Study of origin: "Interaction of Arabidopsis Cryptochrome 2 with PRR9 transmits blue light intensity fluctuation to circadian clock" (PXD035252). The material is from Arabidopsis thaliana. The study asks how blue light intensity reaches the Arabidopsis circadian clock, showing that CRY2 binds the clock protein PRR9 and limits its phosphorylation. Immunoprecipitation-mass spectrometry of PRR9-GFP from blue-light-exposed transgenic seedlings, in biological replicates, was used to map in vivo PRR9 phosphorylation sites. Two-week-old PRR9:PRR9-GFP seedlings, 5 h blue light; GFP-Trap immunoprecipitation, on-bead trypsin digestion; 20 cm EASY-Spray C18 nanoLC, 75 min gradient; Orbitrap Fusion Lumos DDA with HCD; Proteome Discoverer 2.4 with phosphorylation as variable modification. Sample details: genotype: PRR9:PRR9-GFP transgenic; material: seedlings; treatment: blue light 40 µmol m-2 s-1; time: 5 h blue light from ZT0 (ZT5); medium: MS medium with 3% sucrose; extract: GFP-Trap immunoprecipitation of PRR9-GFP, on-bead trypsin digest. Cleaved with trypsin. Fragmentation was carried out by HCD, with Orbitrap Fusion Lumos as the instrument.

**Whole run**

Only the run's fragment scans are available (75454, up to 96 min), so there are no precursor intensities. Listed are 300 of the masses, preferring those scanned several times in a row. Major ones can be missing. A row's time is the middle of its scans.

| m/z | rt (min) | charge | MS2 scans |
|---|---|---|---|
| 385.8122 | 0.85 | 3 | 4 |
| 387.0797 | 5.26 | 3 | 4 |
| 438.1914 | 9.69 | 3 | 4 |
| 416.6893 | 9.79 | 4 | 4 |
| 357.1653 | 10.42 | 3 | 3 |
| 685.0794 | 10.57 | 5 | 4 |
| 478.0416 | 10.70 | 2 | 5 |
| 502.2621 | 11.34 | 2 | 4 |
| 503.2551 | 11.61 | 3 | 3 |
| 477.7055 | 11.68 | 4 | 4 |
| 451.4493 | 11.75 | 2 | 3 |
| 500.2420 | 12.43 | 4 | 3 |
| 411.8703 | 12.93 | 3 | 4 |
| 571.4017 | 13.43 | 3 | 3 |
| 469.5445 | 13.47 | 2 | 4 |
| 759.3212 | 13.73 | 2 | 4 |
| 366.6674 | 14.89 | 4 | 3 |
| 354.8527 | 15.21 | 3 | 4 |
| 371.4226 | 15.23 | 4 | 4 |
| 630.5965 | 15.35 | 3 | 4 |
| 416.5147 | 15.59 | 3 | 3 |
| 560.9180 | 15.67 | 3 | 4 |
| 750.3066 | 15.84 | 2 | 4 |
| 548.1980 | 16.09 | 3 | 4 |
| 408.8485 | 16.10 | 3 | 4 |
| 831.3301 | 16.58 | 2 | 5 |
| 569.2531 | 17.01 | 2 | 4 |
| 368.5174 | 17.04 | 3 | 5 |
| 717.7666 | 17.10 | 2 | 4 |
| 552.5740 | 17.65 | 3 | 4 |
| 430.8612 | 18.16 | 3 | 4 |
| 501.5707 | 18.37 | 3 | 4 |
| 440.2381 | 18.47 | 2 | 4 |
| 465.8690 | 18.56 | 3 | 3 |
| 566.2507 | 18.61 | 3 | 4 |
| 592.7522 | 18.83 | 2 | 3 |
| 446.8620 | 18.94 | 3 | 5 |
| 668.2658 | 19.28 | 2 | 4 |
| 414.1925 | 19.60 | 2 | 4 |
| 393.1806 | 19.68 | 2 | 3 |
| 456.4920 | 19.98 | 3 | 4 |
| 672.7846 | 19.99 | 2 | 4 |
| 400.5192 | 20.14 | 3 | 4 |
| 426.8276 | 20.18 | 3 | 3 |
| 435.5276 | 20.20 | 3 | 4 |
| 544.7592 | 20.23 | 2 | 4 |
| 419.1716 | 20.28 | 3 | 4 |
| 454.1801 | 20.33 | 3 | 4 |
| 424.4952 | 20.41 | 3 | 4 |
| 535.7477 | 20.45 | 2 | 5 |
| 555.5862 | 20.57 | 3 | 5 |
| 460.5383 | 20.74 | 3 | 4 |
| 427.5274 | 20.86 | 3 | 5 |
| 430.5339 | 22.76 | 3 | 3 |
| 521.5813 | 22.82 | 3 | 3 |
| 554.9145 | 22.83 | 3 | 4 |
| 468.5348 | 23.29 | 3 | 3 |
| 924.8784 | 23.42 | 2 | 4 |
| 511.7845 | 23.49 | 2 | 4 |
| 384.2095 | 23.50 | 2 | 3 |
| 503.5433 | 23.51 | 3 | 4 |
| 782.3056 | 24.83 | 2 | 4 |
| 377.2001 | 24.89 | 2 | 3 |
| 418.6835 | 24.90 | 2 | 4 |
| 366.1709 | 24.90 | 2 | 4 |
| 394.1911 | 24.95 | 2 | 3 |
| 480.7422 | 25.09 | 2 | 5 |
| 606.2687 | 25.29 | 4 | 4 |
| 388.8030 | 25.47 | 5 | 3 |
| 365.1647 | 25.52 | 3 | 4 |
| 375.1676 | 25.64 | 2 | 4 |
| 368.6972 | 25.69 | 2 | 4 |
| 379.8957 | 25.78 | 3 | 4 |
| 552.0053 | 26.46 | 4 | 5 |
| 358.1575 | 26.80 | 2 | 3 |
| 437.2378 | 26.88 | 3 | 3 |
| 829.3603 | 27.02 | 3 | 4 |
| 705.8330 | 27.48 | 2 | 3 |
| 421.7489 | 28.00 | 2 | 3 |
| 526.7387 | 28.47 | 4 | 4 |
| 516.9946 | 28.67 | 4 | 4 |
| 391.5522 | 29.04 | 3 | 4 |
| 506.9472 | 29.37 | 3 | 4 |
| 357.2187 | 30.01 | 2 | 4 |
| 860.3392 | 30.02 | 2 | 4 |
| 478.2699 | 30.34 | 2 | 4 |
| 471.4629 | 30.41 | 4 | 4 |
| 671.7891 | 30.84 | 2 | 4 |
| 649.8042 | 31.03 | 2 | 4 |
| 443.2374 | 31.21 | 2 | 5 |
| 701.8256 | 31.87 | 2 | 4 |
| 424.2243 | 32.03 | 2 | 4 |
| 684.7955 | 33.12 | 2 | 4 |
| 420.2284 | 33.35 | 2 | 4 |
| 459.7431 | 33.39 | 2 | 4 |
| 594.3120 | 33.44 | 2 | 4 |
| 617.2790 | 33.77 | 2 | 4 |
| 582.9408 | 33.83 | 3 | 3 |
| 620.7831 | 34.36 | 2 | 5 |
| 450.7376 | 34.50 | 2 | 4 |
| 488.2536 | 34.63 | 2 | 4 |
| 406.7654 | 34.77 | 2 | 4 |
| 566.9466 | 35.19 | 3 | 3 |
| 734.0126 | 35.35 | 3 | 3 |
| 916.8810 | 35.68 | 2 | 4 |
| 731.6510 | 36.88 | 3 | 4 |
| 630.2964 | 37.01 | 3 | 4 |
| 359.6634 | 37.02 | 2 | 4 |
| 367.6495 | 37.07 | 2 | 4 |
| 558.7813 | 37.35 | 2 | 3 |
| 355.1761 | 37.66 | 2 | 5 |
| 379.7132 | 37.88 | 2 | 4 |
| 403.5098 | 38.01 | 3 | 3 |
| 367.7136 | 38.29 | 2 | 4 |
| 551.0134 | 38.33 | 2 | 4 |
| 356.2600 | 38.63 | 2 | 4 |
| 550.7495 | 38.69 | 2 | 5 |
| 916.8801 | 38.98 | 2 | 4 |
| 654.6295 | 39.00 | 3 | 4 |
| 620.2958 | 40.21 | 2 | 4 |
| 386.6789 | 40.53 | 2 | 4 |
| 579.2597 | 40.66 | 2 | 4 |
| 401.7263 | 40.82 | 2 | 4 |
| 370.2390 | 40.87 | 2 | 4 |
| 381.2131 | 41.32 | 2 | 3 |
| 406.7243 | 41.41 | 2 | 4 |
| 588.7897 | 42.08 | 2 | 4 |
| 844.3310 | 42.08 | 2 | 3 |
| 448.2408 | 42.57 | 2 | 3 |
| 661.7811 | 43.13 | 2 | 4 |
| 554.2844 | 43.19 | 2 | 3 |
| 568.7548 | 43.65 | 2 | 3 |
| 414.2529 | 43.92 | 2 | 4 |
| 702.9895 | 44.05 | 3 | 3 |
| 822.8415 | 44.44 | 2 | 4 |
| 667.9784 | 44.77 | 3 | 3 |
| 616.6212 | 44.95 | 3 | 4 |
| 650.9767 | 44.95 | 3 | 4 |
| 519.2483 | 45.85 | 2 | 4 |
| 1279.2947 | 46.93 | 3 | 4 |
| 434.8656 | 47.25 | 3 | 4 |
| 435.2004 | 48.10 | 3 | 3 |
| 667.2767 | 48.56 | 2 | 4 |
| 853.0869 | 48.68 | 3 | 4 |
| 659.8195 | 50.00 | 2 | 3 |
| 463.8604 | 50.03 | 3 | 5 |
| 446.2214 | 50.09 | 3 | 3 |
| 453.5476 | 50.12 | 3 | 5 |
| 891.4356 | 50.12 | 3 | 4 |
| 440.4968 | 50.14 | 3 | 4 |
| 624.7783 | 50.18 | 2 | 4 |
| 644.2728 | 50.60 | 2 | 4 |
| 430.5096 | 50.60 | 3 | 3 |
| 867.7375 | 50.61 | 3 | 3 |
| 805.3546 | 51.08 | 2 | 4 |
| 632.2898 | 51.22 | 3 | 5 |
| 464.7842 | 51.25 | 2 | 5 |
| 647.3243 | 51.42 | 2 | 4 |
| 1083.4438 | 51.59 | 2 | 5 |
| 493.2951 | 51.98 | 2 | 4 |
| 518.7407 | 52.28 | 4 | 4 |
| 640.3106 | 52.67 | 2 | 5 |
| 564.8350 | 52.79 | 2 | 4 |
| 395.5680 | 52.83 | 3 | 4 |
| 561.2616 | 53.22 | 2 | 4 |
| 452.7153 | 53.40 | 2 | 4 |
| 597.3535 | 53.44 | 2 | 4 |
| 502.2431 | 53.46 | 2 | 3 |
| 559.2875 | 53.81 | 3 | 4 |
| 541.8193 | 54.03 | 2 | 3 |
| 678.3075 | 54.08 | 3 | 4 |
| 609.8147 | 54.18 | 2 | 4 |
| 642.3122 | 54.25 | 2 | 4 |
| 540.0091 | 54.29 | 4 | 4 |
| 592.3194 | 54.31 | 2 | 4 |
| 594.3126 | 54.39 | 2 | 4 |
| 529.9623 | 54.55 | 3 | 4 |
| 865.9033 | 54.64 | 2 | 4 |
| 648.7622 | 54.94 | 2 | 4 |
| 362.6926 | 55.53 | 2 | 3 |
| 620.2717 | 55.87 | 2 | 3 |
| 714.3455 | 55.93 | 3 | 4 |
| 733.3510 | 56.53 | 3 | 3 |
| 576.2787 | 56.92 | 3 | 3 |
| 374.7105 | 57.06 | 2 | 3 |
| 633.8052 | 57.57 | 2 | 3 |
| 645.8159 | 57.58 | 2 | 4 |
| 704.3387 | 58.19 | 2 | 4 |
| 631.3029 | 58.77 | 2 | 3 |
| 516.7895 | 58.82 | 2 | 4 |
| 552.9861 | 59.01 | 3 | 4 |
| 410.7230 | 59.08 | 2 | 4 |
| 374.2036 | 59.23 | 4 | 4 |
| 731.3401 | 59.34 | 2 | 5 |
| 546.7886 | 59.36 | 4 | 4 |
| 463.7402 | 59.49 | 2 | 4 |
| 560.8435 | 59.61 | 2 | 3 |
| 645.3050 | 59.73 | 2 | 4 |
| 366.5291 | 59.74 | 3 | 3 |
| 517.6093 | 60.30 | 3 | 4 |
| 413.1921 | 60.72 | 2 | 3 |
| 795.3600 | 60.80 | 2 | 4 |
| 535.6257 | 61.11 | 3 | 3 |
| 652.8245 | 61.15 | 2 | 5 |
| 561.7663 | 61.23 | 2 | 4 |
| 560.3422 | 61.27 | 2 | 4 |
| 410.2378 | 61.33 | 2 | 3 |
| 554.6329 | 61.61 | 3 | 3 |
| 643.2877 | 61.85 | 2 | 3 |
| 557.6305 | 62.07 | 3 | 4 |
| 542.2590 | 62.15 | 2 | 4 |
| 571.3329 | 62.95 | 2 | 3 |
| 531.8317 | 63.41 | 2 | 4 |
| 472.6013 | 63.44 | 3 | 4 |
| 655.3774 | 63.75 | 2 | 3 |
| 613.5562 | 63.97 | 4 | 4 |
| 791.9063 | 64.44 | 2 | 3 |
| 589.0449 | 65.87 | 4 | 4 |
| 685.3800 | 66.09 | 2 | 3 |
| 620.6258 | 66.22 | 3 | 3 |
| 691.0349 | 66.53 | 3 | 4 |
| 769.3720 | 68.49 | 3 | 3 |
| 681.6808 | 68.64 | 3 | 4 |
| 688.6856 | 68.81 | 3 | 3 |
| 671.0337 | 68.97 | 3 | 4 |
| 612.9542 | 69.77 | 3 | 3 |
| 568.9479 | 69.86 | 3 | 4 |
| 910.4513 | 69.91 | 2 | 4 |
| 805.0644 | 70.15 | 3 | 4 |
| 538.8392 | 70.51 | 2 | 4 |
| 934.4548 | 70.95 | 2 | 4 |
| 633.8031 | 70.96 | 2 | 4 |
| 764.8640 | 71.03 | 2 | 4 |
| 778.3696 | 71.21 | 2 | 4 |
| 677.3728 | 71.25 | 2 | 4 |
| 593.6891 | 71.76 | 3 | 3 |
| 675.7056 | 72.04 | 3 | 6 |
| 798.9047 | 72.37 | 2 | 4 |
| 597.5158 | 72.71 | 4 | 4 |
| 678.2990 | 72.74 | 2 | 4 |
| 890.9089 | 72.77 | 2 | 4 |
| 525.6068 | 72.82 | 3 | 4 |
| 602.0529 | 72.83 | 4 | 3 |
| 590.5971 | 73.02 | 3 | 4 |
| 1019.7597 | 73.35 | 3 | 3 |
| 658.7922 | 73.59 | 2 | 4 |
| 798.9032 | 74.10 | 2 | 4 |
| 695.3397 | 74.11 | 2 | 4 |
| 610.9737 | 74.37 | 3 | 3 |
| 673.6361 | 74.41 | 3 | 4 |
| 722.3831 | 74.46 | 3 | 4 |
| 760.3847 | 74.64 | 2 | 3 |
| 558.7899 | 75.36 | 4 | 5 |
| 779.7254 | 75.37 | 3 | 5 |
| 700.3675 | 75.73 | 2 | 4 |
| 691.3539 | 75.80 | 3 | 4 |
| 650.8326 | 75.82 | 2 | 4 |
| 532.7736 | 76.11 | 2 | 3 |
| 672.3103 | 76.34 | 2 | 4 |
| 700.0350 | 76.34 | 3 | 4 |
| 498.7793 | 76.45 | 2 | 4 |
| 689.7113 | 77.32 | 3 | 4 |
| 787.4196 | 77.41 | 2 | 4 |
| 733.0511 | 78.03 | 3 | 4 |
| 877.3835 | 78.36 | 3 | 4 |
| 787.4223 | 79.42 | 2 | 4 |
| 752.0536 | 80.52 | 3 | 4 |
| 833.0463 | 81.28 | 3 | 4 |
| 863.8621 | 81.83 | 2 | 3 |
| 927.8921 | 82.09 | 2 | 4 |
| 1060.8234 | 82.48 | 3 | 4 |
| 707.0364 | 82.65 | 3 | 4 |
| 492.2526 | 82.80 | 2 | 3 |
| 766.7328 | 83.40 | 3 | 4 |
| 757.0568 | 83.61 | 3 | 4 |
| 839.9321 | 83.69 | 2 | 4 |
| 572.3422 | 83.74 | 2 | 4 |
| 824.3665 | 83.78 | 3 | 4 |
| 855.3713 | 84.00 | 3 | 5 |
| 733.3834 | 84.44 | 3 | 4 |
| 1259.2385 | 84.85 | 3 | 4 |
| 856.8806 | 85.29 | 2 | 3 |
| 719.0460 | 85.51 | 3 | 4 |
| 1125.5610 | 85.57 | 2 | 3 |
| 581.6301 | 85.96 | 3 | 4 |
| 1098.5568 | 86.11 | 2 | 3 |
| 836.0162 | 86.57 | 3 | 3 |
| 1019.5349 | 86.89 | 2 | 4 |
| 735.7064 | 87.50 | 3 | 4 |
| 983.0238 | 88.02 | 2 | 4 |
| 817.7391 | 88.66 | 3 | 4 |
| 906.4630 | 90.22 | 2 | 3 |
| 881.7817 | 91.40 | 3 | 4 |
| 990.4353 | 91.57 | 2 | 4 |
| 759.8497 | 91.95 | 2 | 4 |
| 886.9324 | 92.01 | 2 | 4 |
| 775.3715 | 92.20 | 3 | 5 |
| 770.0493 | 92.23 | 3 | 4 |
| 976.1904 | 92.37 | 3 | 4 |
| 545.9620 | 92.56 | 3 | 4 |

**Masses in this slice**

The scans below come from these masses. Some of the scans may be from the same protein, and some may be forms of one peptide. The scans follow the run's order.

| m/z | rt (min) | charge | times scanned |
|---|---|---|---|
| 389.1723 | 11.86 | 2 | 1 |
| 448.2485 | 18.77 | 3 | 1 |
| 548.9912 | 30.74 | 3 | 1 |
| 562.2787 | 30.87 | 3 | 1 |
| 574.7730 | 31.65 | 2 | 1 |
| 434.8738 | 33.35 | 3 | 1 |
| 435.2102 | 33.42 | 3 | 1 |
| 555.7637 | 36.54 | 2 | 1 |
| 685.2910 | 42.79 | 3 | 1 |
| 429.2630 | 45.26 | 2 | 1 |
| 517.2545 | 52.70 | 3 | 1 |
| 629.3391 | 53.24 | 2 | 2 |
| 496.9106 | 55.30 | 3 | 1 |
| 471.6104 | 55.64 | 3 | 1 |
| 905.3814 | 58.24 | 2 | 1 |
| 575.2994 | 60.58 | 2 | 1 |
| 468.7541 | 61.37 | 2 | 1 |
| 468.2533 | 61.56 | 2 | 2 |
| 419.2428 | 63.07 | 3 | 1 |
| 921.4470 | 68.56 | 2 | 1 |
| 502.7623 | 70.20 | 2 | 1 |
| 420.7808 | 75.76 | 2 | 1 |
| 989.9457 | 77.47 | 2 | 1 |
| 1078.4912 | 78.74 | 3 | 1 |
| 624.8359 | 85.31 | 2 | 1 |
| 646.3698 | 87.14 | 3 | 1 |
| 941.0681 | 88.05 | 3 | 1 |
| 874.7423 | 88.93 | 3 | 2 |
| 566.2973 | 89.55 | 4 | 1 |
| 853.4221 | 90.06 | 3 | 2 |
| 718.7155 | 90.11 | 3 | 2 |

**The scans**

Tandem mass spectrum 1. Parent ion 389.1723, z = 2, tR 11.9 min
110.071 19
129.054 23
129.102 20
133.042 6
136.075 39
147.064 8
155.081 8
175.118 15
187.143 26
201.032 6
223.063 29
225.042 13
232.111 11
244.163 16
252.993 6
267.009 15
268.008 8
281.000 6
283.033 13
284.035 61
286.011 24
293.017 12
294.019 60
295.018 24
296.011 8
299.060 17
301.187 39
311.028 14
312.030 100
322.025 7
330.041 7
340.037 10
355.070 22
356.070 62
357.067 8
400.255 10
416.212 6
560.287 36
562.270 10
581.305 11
Proposed peptides:
- GC(+57.02)C(+57.02)VGPK	90%
From: Large ribosomal subunit protein uL3z (ARP1, P17094) (or a close relative)
Peaks accounted for:
  244.163 y2
  301.187 y3
  400.255 y4
  560.287 y5
  129.102 y1-H2O
  133.042 immonium C(cam)

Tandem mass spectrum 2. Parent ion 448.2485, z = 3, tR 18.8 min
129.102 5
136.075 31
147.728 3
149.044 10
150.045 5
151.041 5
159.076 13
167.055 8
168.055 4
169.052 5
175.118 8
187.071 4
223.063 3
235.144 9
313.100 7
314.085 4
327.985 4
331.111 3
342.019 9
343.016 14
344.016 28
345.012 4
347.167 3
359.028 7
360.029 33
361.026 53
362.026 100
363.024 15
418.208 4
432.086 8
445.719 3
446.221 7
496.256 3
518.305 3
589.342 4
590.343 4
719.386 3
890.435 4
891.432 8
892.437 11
Proposed peptides: not identified

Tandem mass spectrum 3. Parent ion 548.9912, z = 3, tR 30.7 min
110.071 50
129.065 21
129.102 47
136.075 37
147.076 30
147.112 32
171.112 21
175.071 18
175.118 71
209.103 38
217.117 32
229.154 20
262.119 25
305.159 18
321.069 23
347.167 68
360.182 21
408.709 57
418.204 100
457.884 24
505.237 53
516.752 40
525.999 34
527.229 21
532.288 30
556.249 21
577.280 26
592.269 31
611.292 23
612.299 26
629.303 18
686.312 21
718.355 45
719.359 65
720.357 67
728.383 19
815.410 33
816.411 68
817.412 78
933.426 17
Proposed peptides: no reliable match

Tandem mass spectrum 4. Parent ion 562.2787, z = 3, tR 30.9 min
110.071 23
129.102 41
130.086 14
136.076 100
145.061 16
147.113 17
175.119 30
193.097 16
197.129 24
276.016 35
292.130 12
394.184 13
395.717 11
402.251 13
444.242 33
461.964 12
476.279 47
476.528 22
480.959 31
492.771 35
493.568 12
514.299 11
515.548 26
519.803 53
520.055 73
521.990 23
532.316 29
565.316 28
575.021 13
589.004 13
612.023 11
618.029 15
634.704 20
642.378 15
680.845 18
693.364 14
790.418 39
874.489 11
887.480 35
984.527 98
Proposed peptides:
- SGYQQHPPPQYVQR	99%
From: DEAD-box ATP-dependent RNA helicase 8 (RH8, Q8RXK6)
Peaks accounted for:
  175.119 y1
  402.251 y3
  565.316 y4
  693.364 y5
  790.418 y6
  395.717 y6 2+
  887.480 y7
  444.242 y7 2+
  984.527 y8
  492.771 y8 2+
  145.061 b2
  680.845 y11-NH3 2+
  292.130 internal YQ
  394.184 internal QQH
  110.071 immonium H
  136.076 immonium Y

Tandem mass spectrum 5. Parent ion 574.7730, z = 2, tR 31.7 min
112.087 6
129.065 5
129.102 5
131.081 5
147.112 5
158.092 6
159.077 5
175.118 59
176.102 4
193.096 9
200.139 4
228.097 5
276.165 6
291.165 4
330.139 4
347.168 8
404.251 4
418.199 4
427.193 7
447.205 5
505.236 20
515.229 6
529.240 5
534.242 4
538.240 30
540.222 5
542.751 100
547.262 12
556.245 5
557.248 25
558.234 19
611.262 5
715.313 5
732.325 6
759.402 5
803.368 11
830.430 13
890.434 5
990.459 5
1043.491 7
Proposed peptides:
- EQSDFHLGSK as its M+1 isotope	75%
- another sequence or form	25%
From: Zinc finger CCCH domain-containing protein 55 (At5g12440, Q94CJ8), if the peptide is right
Peaks accounted for:
  147.112 y1
  291.165 y3
  404.251 y4
  890.434 y8
  129.102 y1-H2O

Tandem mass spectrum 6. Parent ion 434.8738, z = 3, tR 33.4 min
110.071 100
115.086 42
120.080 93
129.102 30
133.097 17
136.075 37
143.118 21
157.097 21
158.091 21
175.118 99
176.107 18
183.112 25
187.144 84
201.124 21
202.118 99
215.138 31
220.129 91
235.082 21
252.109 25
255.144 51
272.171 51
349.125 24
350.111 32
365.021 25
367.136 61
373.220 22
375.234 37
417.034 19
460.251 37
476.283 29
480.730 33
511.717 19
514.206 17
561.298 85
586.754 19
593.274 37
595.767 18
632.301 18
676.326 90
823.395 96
Proposed peptides:
- LDNHFDTSTPR	99%
From: Protein IQ-DOMAIN 14 (IQD14, Q8LPG9)
Peaks accounted for:
  175.118 y1
  272.171 y2
  373.220 y3
  460.251 y4
  561.298 y5
  676.326 y6
  823.395 y7
  480.730 y8 2+
  158.091 y1-NH3
  255.144 y2-NH3
  586.754 y10-NH3 2+
  201.124 a2
  252.109 internal NH
  367.136 internal DNH
  514.206 internal DNHF
  110.071 immonium H
  120.080 immonium F

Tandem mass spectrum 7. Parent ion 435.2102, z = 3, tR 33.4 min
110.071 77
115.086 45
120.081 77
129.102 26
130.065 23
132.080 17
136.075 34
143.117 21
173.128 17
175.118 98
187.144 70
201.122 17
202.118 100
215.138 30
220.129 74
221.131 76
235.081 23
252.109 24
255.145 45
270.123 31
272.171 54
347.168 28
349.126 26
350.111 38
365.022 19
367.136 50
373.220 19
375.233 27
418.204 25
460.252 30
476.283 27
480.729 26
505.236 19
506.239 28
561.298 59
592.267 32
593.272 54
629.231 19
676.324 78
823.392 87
Proposed peptides:
- LDNHFDTSTPR as its M+1 isotope	99%
From: Protein IQ-DOMAIN 14 (IQD14, Q8LPG9)
Peaks accounted for:
  175.118 y1
  272.171 y2
  373.220 y3
  460.252 y4
  561.298 y5
  676.324 y6
  823.392 y7
  480.729 y8 2+
  255.145 y2-NH3
  201.122 a2
  367.136 internal DNH
  110.071 immonium H
  120.081 immonium F

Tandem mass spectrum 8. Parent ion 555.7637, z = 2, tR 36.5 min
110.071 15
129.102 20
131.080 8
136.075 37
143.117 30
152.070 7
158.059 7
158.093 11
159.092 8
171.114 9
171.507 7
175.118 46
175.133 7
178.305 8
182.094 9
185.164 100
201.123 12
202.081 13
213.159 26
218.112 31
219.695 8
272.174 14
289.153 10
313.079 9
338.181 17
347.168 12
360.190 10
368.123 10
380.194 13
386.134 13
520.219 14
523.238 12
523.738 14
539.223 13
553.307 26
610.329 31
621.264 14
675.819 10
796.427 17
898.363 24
Proposed peptides: unknown

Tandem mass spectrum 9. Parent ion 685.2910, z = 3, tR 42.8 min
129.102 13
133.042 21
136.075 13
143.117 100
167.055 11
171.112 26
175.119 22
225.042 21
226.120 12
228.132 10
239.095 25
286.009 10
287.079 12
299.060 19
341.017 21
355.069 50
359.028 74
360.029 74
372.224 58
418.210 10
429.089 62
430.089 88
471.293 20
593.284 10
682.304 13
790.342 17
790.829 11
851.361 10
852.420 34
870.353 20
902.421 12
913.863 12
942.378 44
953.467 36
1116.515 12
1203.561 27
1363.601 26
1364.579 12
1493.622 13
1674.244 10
Proposed peptides:
- AVGSC(+57.02)SEC(+57.02)SYTGTFREDK	99%
From: Beta-galactosidase 1 (BGAL1, Q9SCW1)
Peaks accounted for:
  852.420 y7
  953.467 y8
  1116.515 y9
  1203.561 y10
  1363.601 y11
  682.304 y11 2+
  790.342 y13 2+
  870.353 y14 2+
  913.863 y15 2+
  942.378 y16 2+
  171.112 b2
  228.132 b3
  129.102 y1-H2O
  593.284 y10-H2O 2+
  143.117 a2
  133.042 immonium C(cam)
  136.075 immonium Y

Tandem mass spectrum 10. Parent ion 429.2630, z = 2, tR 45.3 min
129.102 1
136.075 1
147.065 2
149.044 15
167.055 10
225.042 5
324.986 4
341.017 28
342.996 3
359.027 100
Proposed peptides:
- LASQILGR	60%
- another sequence or form	40%
From: Zinc finger CCCH domain-containing protein 55 (At5g12440, Q94CJ8), if the peptide is right
Peaks accounted for: none made

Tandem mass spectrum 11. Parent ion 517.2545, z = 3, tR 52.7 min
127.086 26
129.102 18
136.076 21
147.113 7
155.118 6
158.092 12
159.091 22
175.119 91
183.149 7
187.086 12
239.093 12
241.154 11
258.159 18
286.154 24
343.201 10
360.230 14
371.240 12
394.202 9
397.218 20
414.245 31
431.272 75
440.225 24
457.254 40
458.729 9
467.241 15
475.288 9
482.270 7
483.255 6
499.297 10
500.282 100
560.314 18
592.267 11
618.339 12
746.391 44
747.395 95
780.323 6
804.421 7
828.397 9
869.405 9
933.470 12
Proposed peptides:
- MPLGNYQEAHVYK	60%
- another sequence or form	40%
From: Beta-galactosidase 1 (BGAL1, Q9SCW1), if the peptide is right
Peaks accounted for:
  147.113 y1
  746.391 y6
  129.102 y1-H2O
  136.076 immonium Y

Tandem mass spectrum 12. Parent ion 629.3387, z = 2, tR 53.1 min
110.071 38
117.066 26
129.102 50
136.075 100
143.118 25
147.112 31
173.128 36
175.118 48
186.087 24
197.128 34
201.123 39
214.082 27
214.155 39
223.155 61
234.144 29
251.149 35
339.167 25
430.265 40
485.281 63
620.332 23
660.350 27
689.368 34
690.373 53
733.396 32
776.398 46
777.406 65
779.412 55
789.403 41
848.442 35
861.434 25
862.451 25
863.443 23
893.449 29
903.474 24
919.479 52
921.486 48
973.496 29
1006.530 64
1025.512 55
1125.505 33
Proposed peptides:
- QLNLEETPVSK	99%
From: CBS domain-containing protein CBSCBSPB4 (CBSCBSPB4, Q0WLC7)
Peaks accounted for:
  147.112 y1
  234.144 y2
  430.265 y4
  660.350 y6
  789.403 y7
  129.102 y1-H2O
  339.167 b3-NH3
  1006.530 b9-H2O
  214.155 a2
  620.332 prec-H2O 2+

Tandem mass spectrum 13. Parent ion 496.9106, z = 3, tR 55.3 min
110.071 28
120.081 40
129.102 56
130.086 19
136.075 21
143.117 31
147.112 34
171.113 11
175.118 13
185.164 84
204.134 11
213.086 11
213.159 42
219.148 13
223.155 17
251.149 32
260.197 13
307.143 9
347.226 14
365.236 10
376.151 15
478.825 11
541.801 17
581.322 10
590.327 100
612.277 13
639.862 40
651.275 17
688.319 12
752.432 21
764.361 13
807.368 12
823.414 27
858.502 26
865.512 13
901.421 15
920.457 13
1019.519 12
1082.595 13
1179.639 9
Proposed peptides:
- IPDYVHISQEC(+57.02)K	99%
From: Serine/threonine-protein kinase SRK2G (SRK2G, P43292)
Peaks accounted for:
  147.112 y1
  307.143 y2
  651.275 y5
  764.361 y6
  901.421 y7
  688.319 y11 2+
  129.102 y1-H2O
  130.086 y1-NH3
  110.071 immonium H
  136.075 immonium Y
Likely co-fragmented peptide: LVVPSHGQNSVLLK, charge 3, m/z 497.63; its peaks: b2 213.159, y2 260.197, y8 858.502, b10 1019.519, y10 1082.595, y11 1179.639

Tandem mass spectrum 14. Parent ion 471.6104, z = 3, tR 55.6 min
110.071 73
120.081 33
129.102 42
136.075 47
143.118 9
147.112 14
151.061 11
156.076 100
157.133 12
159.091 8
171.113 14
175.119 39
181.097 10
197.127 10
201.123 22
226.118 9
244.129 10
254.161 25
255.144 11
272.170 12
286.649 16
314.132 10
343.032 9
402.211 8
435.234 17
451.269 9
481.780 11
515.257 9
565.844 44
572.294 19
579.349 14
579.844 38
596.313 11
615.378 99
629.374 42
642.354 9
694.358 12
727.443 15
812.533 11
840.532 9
Proposed peptides:
- RILISGSIHYPR as its M+1 isotope	55%
- RILLSGSIHYPR as its M+1 isotope	25%
- another sequence or form	20%
From: Beta-galactosidase 1 (BGAL1, Q9SCW1) (or a close relative), if the peptide is right
Peaks accounted for (first sequence):
  175.119 y1
  272.170 y2
  435.234 y3
  572.294 y4
  286.649 y4 2+
  727.443 b7
  840.532 b8
  254.161 y2-H2O
  255.144 y2-NH3
  812.533 a8
  110.071 immonium H
  136.075 immonium Y

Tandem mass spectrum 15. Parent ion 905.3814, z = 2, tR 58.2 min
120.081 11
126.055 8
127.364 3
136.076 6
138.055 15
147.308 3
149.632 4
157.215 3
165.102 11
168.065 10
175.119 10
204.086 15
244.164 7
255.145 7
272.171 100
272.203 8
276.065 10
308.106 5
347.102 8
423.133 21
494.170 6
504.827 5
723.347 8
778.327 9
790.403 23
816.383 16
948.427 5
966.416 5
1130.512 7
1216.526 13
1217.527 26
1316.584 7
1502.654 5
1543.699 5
Proposed peptides:
- FC(+57.02)DAVSYQDSSTLC(+57.02)R as its M+1 isotope	98%
From: Enhanced ethylene response protein 5 (EER5, Q8GWE6)
Peaks accounted for:
  175.119 y1
  723.347 y6
  1216.526 y10
  308.106 b2
  423.133 b3
  494.170 b4
  948.427 y8-H2O
  347.102 internal C(+57.02)DA
  120.081 immonium F
  136.076 immonium Y
  1217.527 y10 M+1

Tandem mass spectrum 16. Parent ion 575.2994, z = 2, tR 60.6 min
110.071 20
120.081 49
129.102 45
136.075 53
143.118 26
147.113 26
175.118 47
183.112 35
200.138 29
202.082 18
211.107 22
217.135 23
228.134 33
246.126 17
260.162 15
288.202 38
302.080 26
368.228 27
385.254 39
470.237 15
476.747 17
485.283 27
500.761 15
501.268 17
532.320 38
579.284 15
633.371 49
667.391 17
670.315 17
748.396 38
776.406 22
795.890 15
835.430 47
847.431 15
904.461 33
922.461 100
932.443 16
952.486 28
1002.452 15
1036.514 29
Proposed peptides:
- LNSSDTFPLR	99%
From: Translation initiation factor eIF2B subunit delta (At5g38640, A0A654G655)
Peaks accounted for:
  175.118 y1
  288.202 y2
  385.254 y3
  532.320 y4
  633.371 y5
  748.396 y6
  835.430 y7
  922.461 y8
  228.134 b2
  368.228 y3-NH3
  211.107 b2-NH3
  200.138 a2
  202.082 internal NS
  120.081 immonium F

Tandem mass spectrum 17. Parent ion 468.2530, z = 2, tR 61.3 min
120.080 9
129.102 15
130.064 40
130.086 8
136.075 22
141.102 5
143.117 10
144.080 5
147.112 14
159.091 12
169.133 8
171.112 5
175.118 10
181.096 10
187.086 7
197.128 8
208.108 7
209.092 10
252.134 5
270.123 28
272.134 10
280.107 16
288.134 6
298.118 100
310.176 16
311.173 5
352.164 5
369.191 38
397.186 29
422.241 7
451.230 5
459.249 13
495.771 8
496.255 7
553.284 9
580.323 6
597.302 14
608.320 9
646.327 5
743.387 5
Proposed peptides:
- QPLTWYK	99%
From: Beta-galactosidase 1 (BGAL1, Q9SCW1) (or a close relative)
Peaks accounted for:
  147.112 y1
  310.176 y2
  496.255 y3
  597.302 y4
  129.102 y1-H2O
  130.086 y1-NH3
  208.108 b2-H2O
  209.092 b2-NH3
  422.241 b4-H2O
  608.320 b5-H2O
  459.249 prec-H2O 2+
  136.075 immonium Y
  159.091 immonium W

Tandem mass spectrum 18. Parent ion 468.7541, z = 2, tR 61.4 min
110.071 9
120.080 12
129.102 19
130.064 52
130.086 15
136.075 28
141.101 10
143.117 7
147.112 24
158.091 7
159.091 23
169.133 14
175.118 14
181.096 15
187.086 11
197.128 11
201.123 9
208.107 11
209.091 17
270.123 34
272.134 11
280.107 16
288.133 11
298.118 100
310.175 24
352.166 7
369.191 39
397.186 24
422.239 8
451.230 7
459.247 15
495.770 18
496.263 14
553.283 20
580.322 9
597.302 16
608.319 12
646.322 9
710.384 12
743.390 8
Proposed peptides:
- QPLTWYK as its M+1 isotope	99%
From: Beta-galactosidase 1 (BGAL1, Q9SCW1) (or a close relative)
Peaks accounted for:
  147.112 y1
  310.175 y2
  597.302 y4
  710.384 y5
  129.102 y1-H2O
  130.086 y1-NH3
  208.107 b2-H2O
  209.091 b2-NH3
  422.239 b4-H2O
  608.319 b5-H2O
  459.247 prec-H2O 2+
  136.075 immonium Y
  159.091 immonium W

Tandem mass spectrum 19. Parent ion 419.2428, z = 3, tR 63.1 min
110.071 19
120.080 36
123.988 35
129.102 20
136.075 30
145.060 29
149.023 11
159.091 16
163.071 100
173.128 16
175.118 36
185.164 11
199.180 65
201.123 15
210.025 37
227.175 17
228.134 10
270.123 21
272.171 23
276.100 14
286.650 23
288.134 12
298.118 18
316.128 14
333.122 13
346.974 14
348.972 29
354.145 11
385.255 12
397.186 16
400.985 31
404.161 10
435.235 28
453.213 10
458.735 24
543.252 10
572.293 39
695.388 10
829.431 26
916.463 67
Proposed peptides:
- ILISGSIHYPR	85%
- ILLSGSIHYPR	10%
From: Beta-galactosidase 1 (BGAL1, Q9SCW1) (or a close relative)
Peaks accounted for (first sequence):
  175.118 y1
  272.171 y2
  435.235 y3
  572.293 y4
  286.650 y4 2+
  829.431 y7
  916.463 y8
  458.735 y8 2+
  227.175 b2
  199.180 a2
  145.060 internal SG
  173.128 internal IS-CO
  201.123 internal IS
  110.071 immonium H
  136.075 immonium Y

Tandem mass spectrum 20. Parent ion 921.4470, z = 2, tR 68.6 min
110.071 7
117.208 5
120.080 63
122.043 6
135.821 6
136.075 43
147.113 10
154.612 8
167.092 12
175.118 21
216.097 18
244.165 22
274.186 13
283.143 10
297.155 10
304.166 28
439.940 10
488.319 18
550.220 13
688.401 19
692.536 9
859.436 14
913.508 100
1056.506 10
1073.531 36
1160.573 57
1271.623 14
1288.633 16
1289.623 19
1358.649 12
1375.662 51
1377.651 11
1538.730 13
Proposed peptides:
- VGFYSQSC(+57.02)PQAETIVR	99%
From: Peroxidase 57 (PER57, Q43729)
Peaks accounted for:
  175.118 y1
  274.186 y2
  488.319 y4
  688.401 y6
  913.508 y8
  1073.531 y9
  1160.573 y10
  1288.633 y11
  1375.662 y12
  1538.730 y13
  304.166 b3
  1056.506 y9-NH3
  1358.649 y12-NH3
  216.097 internal SQ
  297.155 internal PQA
  120.080 immonium F
  136.075 immonium Y

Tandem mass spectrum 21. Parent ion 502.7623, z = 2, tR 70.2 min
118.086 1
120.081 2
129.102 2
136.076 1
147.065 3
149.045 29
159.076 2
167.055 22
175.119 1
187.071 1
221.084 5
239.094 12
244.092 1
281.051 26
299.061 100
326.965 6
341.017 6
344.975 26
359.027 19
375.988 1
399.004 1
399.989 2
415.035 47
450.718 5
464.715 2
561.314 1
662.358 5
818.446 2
Proposed peptides:
- GEGVTSLWR	90%
From: Mitochondrial uncoupling protein 4 (PUMP4, Q9SB52) (or a close relative)
Peaks accounted for:
  175.119 y1
  561.314 y4
  662.358 y5
  818.446 y7
  187.071 b2
  244.092 b3
  159.076 a2

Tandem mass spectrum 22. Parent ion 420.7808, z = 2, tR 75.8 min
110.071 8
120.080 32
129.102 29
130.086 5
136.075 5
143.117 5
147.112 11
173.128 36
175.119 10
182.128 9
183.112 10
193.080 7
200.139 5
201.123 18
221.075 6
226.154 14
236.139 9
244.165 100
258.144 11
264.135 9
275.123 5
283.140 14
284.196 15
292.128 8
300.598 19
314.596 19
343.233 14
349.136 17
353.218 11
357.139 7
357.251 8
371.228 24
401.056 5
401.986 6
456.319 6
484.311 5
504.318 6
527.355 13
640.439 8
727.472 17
Proposed peptides:
- LSLGIIPK	99%
From: Enhanced ethylene response protein 5 (EER5, Q8GWE6)
Peaks accounted for:
  147.112 y1
  244.165 y2
  357.251 y3
  527.355 y5
  640.439 y6
  727.472 y7
  201.123 b2
  371.228 b4
  484.311 b5
  129.102 y1-H2O
  130.086 y1-NH3
  226.154 y2-H2O
  183.112 b2-H2O
  353.218 b4-H2O
  173.128 a2
  343.233 a4
  456.319 a5
  258.144 internal SLG
  284.196 internal LGI

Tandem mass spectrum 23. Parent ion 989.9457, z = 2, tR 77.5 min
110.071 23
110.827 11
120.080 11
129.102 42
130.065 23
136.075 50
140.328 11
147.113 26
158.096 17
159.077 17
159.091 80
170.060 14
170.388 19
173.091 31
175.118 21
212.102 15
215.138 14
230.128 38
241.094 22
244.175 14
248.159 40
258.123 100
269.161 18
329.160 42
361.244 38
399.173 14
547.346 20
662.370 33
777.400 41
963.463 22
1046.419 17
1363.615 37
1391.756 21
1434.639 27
Proposed peptides:
- WAASEAGNDNWDDSVLTK	99%
From: Protein IQ-DOMAIN 14 (IQD14, Q8LPG9)
Peaks accounted for:
  147.113 y1
  248.159 y2
  361.244 y3
  547.346 y5
  662.370 y6
  777.400 y7
  963.463 y8
  1363.615 y12
  1434.639 y13
  258.123 b2
  329.160 b3
  129.102 y1-H2O
  230.128 a2
  159.077 internal AS
  215.138 internal LT
  159.091 immonium W

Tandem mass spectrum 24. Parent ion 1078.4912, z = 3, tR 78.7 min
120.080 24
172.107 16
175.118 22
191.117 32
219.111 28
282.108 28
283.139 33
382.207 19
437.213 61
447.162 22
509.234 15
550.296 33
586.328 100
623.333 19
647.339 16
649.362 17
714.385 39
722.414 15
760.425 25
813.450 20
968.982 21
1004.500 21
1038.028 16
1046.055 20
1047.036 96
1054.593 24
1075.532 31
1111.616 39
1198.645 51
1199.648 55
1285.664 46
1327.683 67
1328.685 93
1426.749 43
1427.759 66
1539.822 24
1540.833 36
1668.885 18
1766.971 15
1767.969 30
Proposed peptides:
- AFETETGDDSVSGHQEEQPLAEDIASSVQR as its M+1 isotope	90%
From: Uncharacterized protein At4g26450 (At4g26450, P0CB21)
Peaks accounted for:
  175.118 y1
  647.339 y6
  760.425 y7
  1004.500 y9
  1075.532 y10
  1285.664 y12
  219.111 b2
  191.117 a2
  120.080 immonium F

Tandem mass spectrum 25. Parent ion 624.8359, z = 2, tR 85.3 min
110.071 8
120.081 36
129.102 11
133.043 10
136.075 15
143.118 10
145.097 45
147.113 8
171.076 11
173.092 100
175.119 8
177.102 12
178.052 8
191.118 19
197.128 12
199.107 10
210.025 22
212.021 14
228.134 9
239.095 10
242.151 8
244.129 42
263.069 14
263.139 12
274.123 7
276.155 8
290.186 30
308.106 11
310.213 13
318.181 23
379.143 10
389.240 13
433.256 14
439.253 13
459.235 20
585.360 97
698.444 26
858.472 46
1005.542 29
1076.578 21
Proposed peptides:
- TAAFC(+57.02)IPVLEK	99%
From: DEAD-box ATP-dependent RNA helicase 8 (RH8, Q8RXK6)
Peaks accounted for:
  147.113 y1
  276.155 y2
  389.240 y3
  585.360 y5
  698.444 y6
  858.472 y7
  1005.542 y8
  1076.578 y9
  173.092 b2
  244.129 b3
  129.102 y1-H2O
  145.097 a2
  197.128 internal PV
  274.123 internal C(+57.02)I
  308.106 internal FC(+57.02)
  310.213 internal IPV
  379.143 internal AFC(+57.02)
  439.253 internal PVLE
  120.081 immonium F
  133.043 immonium C(cam)

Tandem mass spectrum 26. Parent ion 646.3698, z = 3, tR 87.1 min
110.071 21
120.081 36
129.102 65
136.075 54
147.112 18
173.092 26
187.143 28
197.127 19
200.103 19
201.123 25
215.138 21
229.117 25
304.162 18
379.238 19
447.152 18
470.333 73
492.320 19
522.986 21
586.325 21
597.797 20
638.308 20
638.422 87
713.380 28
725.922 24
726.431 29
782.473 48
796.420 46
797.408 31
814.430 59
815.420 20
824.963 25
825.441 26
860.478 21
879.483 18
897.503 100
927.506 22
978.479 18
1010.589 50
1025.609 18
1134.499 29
Proposed peptides:
- DLKLENTLLDGSPAPLLK	99%
From: Serine/threonine-protein kinase SRK2G (SRK2G, P43292) (or a close relative)
Peaks accounted for:
  147.112 y1
  187.143 y3 2+
  470.333 y4
  638.422 y6
  782.473 y8
  897.503 y9
  1010.589 y10
  229.117 b2
  713.380 b6
  814.430 b7
  927.506 b8
  129.102 y1-H2O
  879.483 y9-H2O
  796.420 b7-H2O
  797.408 b7-NH3
  201.123 a2
  197.127 internal TL-H2O
  215.138 internal TL
  492.320 internal PAPLL

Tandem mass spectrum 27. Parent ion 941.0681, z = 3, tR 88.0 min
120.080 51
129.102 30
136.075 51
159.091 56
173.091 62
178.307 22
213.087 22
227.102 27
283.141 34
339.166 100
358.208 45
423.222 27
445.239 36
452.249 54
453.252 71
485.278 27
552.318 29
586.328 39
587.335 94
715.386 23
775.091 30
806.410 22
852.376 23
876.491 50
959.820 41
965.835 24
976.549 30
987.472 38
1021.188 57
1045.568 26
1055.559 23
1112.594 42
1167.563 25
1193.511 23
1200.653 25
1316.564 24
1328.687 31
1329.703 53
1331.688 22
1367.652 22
Proposed peptides:
- QDDAPDPIINAC(+57.02)NGFYC(+57.02)DYFSPNK	60%
- another sequence or form	40%
From: Beta-galactosidase 1 (BGAL1, Q9SCW1), if the peptide is right
Peaks accounted for:
  358.208 y3
  445.239 y4
  1193.511 y9
  852.376 b8
  129.102 y1-H2O
  120.080 immonium F
  136.075 immonium Y

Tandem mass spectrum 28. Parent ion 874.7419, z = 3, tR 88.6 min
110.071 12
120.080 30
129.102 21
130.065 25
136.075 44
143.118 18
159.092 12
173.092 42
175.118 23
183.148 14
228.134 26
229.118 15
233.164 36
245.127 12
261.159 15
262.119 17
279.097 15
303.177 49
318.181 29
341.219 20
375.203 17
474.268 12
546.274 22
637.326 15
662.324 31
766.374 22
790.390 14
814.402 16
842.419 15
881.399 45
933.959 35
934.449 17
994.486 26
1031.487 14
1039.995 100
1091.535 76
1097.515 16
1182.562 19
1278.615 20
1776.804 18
Proposed peptides:
- TAGGPFIATSYDYDAPLDEYGLER as its M+1 isotope	90%
From: Beta-galactosidase 1 (BGAL1, Q9SCW1)
Peaks accounted for:
  175.118 y1
  474.268 y4
  637.326 y5
  766.374 y6
  881.399 y7
  994.486 y8
  1091.535 y9
  546.274 y9 2+
  173.092 b2
  120.080 immonium F
  136.075 immonium Y

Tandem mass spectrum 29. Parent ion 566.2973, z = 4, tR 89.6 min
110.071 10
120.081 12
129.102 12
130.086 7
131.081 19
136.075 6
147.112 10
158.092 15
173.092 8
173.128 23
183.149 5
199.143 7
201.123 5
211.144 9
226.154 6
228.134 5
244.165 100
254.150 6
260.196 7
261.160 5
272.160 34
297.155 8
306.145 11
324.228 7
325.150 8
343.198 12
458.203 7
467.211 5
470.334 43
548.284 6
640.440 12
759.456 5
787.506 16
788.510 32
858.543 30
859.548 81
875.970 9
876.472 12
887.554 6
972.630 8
Proposed peptides:
- TVSSHPTYEEMIKDAIVTLK	90%
From: Histone H1.1 (At1g06760, P26568)
Peaks accounted for:
  147.112 y1
  260.196 y2
  759.456 y7
  887.554 y8
  875.970 y15 2+
  201.123 b2
  129.102 y1-H2O
  130.086 y1-NH3
  173.128 a2
  110.071 immonium H
  136.075 immonium Y
  876.472 y15 2+ M+1

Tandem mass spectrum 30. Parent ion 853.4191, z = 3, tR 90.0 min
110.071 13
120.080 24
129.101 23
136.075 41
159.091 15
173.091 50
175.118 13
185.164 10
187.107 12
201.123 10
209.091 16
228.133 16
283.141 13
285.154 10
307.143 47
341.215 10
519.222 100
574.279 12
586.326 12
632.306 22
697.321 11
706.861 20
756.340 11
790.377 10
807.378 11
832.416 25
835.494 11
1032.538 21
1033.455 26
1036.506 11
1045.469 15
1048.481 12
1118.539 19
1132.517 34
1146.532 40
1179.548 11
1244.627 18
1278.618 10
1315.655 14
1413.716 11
Proposed peptides:
- VSFGNNHYNLPPWSISILPDC(+57.02)K	99%
From: Beta-galactosidase 1 (BGAL1, Q9SCW1)
Peaks accounted for:
  307.143 y2
  519.222 y4
  632.306 y5
  832.416 y7
  1032.538 y9
  1315.655 y11
  706.861 y12 2+
  187.107 b2
  756.340 b7
  1033.455 b9
  1146.532 b10
  807.378 b14 2+
  129.101 y1-H2O
  1118.539 a10
  201.123 internal SI
  228.133 internal NL
  110.071 immonium H
  120.080 immonium F
  136.075 immonium Y
  159.091 immonium W

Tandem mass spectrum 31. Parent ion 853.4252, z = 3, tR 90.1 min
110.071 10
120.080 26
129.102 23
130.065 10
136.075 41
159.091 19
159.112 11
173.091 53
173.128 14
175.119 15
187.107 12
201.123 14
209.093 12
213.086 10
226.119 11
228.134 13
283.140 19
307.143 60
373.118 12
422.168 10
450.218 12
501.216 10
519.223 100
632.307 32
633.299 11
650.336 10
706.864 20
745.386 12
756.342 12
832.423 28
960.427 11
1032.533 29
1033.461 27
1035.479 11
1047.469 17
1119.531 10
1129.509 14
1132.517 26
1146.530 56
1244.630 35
Same precursor as scan 30 and at about the same time. Shared peaks include that scan's b7, b10, y2, y4, y5, y7, y9 and y12 2+.
Proposed peptides:
- VSFGNNHYNLPPWSISILPDC(+57.02)K	99%
From: Beta-galactosidase 1 (BGAL1, Q9SCW1)
Peaks accounted for:
  307.143 y2
  422.168 y3
  519.223 y4
  632.307 y5
  745.386 y6
  832.423 y7
  1032.533 y9
  706.864 y12 2+
  187.107 b2
  756.342 b7
  1146.530 b10
  129.102 y1-H2O
  501.216 y4-H2O
  1129.509 b10-NH3
  159.112 a2
  173.128 internal SI-CO
  201.123 internal SI
  213.086 internal PD
  228.134 internal NL
  373.118 internal PDC(+57.02)
  110.071 immonium H
  120.080 immonium F
  136.075 immonium Y
  159.091 immonium W

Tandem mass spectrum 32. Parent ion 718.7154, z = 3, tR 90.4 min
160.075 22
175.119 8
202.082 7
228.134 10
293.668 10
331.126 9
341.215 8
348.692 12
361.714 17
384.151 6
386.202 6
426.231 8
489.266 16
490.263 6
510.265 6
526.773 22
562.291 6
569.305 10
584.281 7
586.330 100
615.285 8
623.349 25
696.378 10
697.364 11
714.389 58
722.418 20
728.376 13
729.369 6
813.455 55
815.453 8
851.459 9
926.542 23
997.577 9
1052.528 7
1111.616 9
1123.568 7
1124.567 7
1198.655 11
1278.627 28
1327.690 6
Proposed peptides: not identified

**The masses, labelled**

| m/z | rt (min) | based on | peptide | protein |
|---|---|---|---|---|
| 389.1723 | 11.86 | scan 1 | GC(+57.02)C(+57.02)VGPK | ARP1 (or a close relative) |
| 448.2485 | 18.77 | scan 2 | unknown | - |
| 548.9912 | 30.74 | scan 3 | unknown | - |
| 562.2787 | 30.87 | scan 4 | SGYQQHPPPQYVQR | RH8 |
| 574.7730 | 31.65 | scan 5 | EQSDFHLGSK as its M+1 isotope (uncertain) | At5g12440, if the peptide is right |
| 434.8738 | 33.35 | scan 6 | LDNHFDTSTPR | IQD14 |
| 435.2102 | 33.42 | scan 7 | LDNHFDTSTPR as its M+1 isotope | IQD14 |
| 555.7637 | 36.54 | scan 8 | unknown | - |
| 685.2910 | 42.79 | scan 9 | AVGSC(+57.02)SEC(+57.02)SYTGTFREDK | BGAL1 |
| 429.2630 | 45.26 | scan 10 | LASQILGR (uncertain) | At5g12440, if the peptide is right |
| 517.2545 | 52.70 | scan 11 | MPLGNYQEAHVYK (uncertain) | BGAL1, if the peptide is right |
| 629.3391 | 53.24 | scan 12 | QLNLEETPVSK | CBSCBSPB4 |
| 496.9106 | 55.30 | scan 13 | IPDYVHISQEC(+57.02)K | SRK2G |
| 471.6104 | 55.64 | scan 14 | RILISGSIHYPR as its M+1 isotope (uncertain) | BGAL1 (or a close relative), if the peptide is right |
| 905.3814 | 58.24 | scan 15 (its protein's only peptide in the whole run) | FC(+57.02)DAVSYQDSSTLC(+57.02)R as its M+1 isotope | EER5 (rests on one peptide) |
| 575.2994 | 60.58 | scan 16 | LNSSDTFPLR | Translation initiation factor eIF2B subunit delta (A0A654G655) |
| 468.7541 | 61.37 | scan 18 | QPLTWYK as its M+1 isotope | BGAL1 (or a close relative) |
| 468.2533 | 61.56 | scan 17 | QPLTWYK | BGAL1 (or a close relative) |
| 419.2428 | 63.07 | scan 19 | ILISGSIHYPR | BGAL1 (or a close relative) |
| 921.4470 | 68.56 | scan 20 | VGFYSQSC(+57.02)PQAETIVR | PER57 |
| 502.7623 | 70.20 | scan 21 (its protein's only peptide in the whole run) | GEGVTSLWR | PUMP4 (or a close relative) (rests on one peptide) |
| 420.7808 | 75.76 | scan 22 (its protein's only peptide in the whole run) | LSLGIIPK | EER5 (rests on one peptide) |
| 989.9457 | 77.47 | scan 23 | WAASEAGNDNWDDSVLTK | IQD14 |
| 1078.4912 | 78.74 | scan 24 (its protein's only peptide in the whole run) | AFETETGDDSVSGHQEEQPLAEDIASSVQR as its M+1 isotope | At4g26450 (rests on one peptide) |
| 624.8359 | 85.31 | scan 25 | TAAFC(+57.02)IPVLEK | RH8 |
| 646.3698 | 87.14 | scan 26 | DLKLENTLLDGSPAPLLK | SRK2G (or a close relative) |
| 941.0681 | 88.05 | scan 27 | QDDAPDPIINAC(+57.02)NGFYC(+57.02)DYFSPNK (uncertain) | BGAL1, if the peptide is right |
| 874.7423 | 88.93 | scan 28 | TAGGPFIATSYDYDAPLDEYGLER as its M+1 isotope | BGAL1 |
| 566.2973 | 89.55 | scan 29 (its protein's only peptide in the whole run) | TVSSHPTYEEMIKDAIVTLK | At1g06760 (rests on one peptide) |
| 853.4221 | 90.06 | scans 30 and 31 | VSFGNNHYNLPPWSISILPDC(+57.02)K | BGAL1 |
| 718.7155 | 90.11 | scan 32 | unknown | - |

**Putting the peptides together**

- Scans 4 and 25: 2 peptides of DEAD-box ATP-dependent RNA helicase 8 (RH8, Q8RXK6). These scans cover residues 28-41 and 182-192 of its 505 residues.
- Scans 6, 7 and 23: 2 peptides of Protein IQ-DOMAIN 14 (IQD14, Q8LPG9). These scans cover residues 401-418 and 511-521 of its 668 residues.
- Scans 9, 17, 18, 19, 28, 30 and 31: 5 peptides of Beta-galactosidase 1 (BGAL1, Q9SCW1). These scans cover residues 49-59, 309-332, 394-415, 624-630 and 670-687 of its 847 residues. 2 of the peptides could also come from a close relative. Scans 11, 14 and 27 may belong here too.
- Scans 13 and 26: 2 peptides of Serine/threonine-protein kinase SRK2G (SRK2G, P43292). These scans cover residues 123-140 and 223-234 of its 353 residues. 1 of the peptides could also come from a close relative.
- Scans 15 and 22: 2 peptides of Enhanced ethylene response protein 5 (EER5, Q8GWE6). These scans cover residues 20-34 and 266-273 of its 413 residues.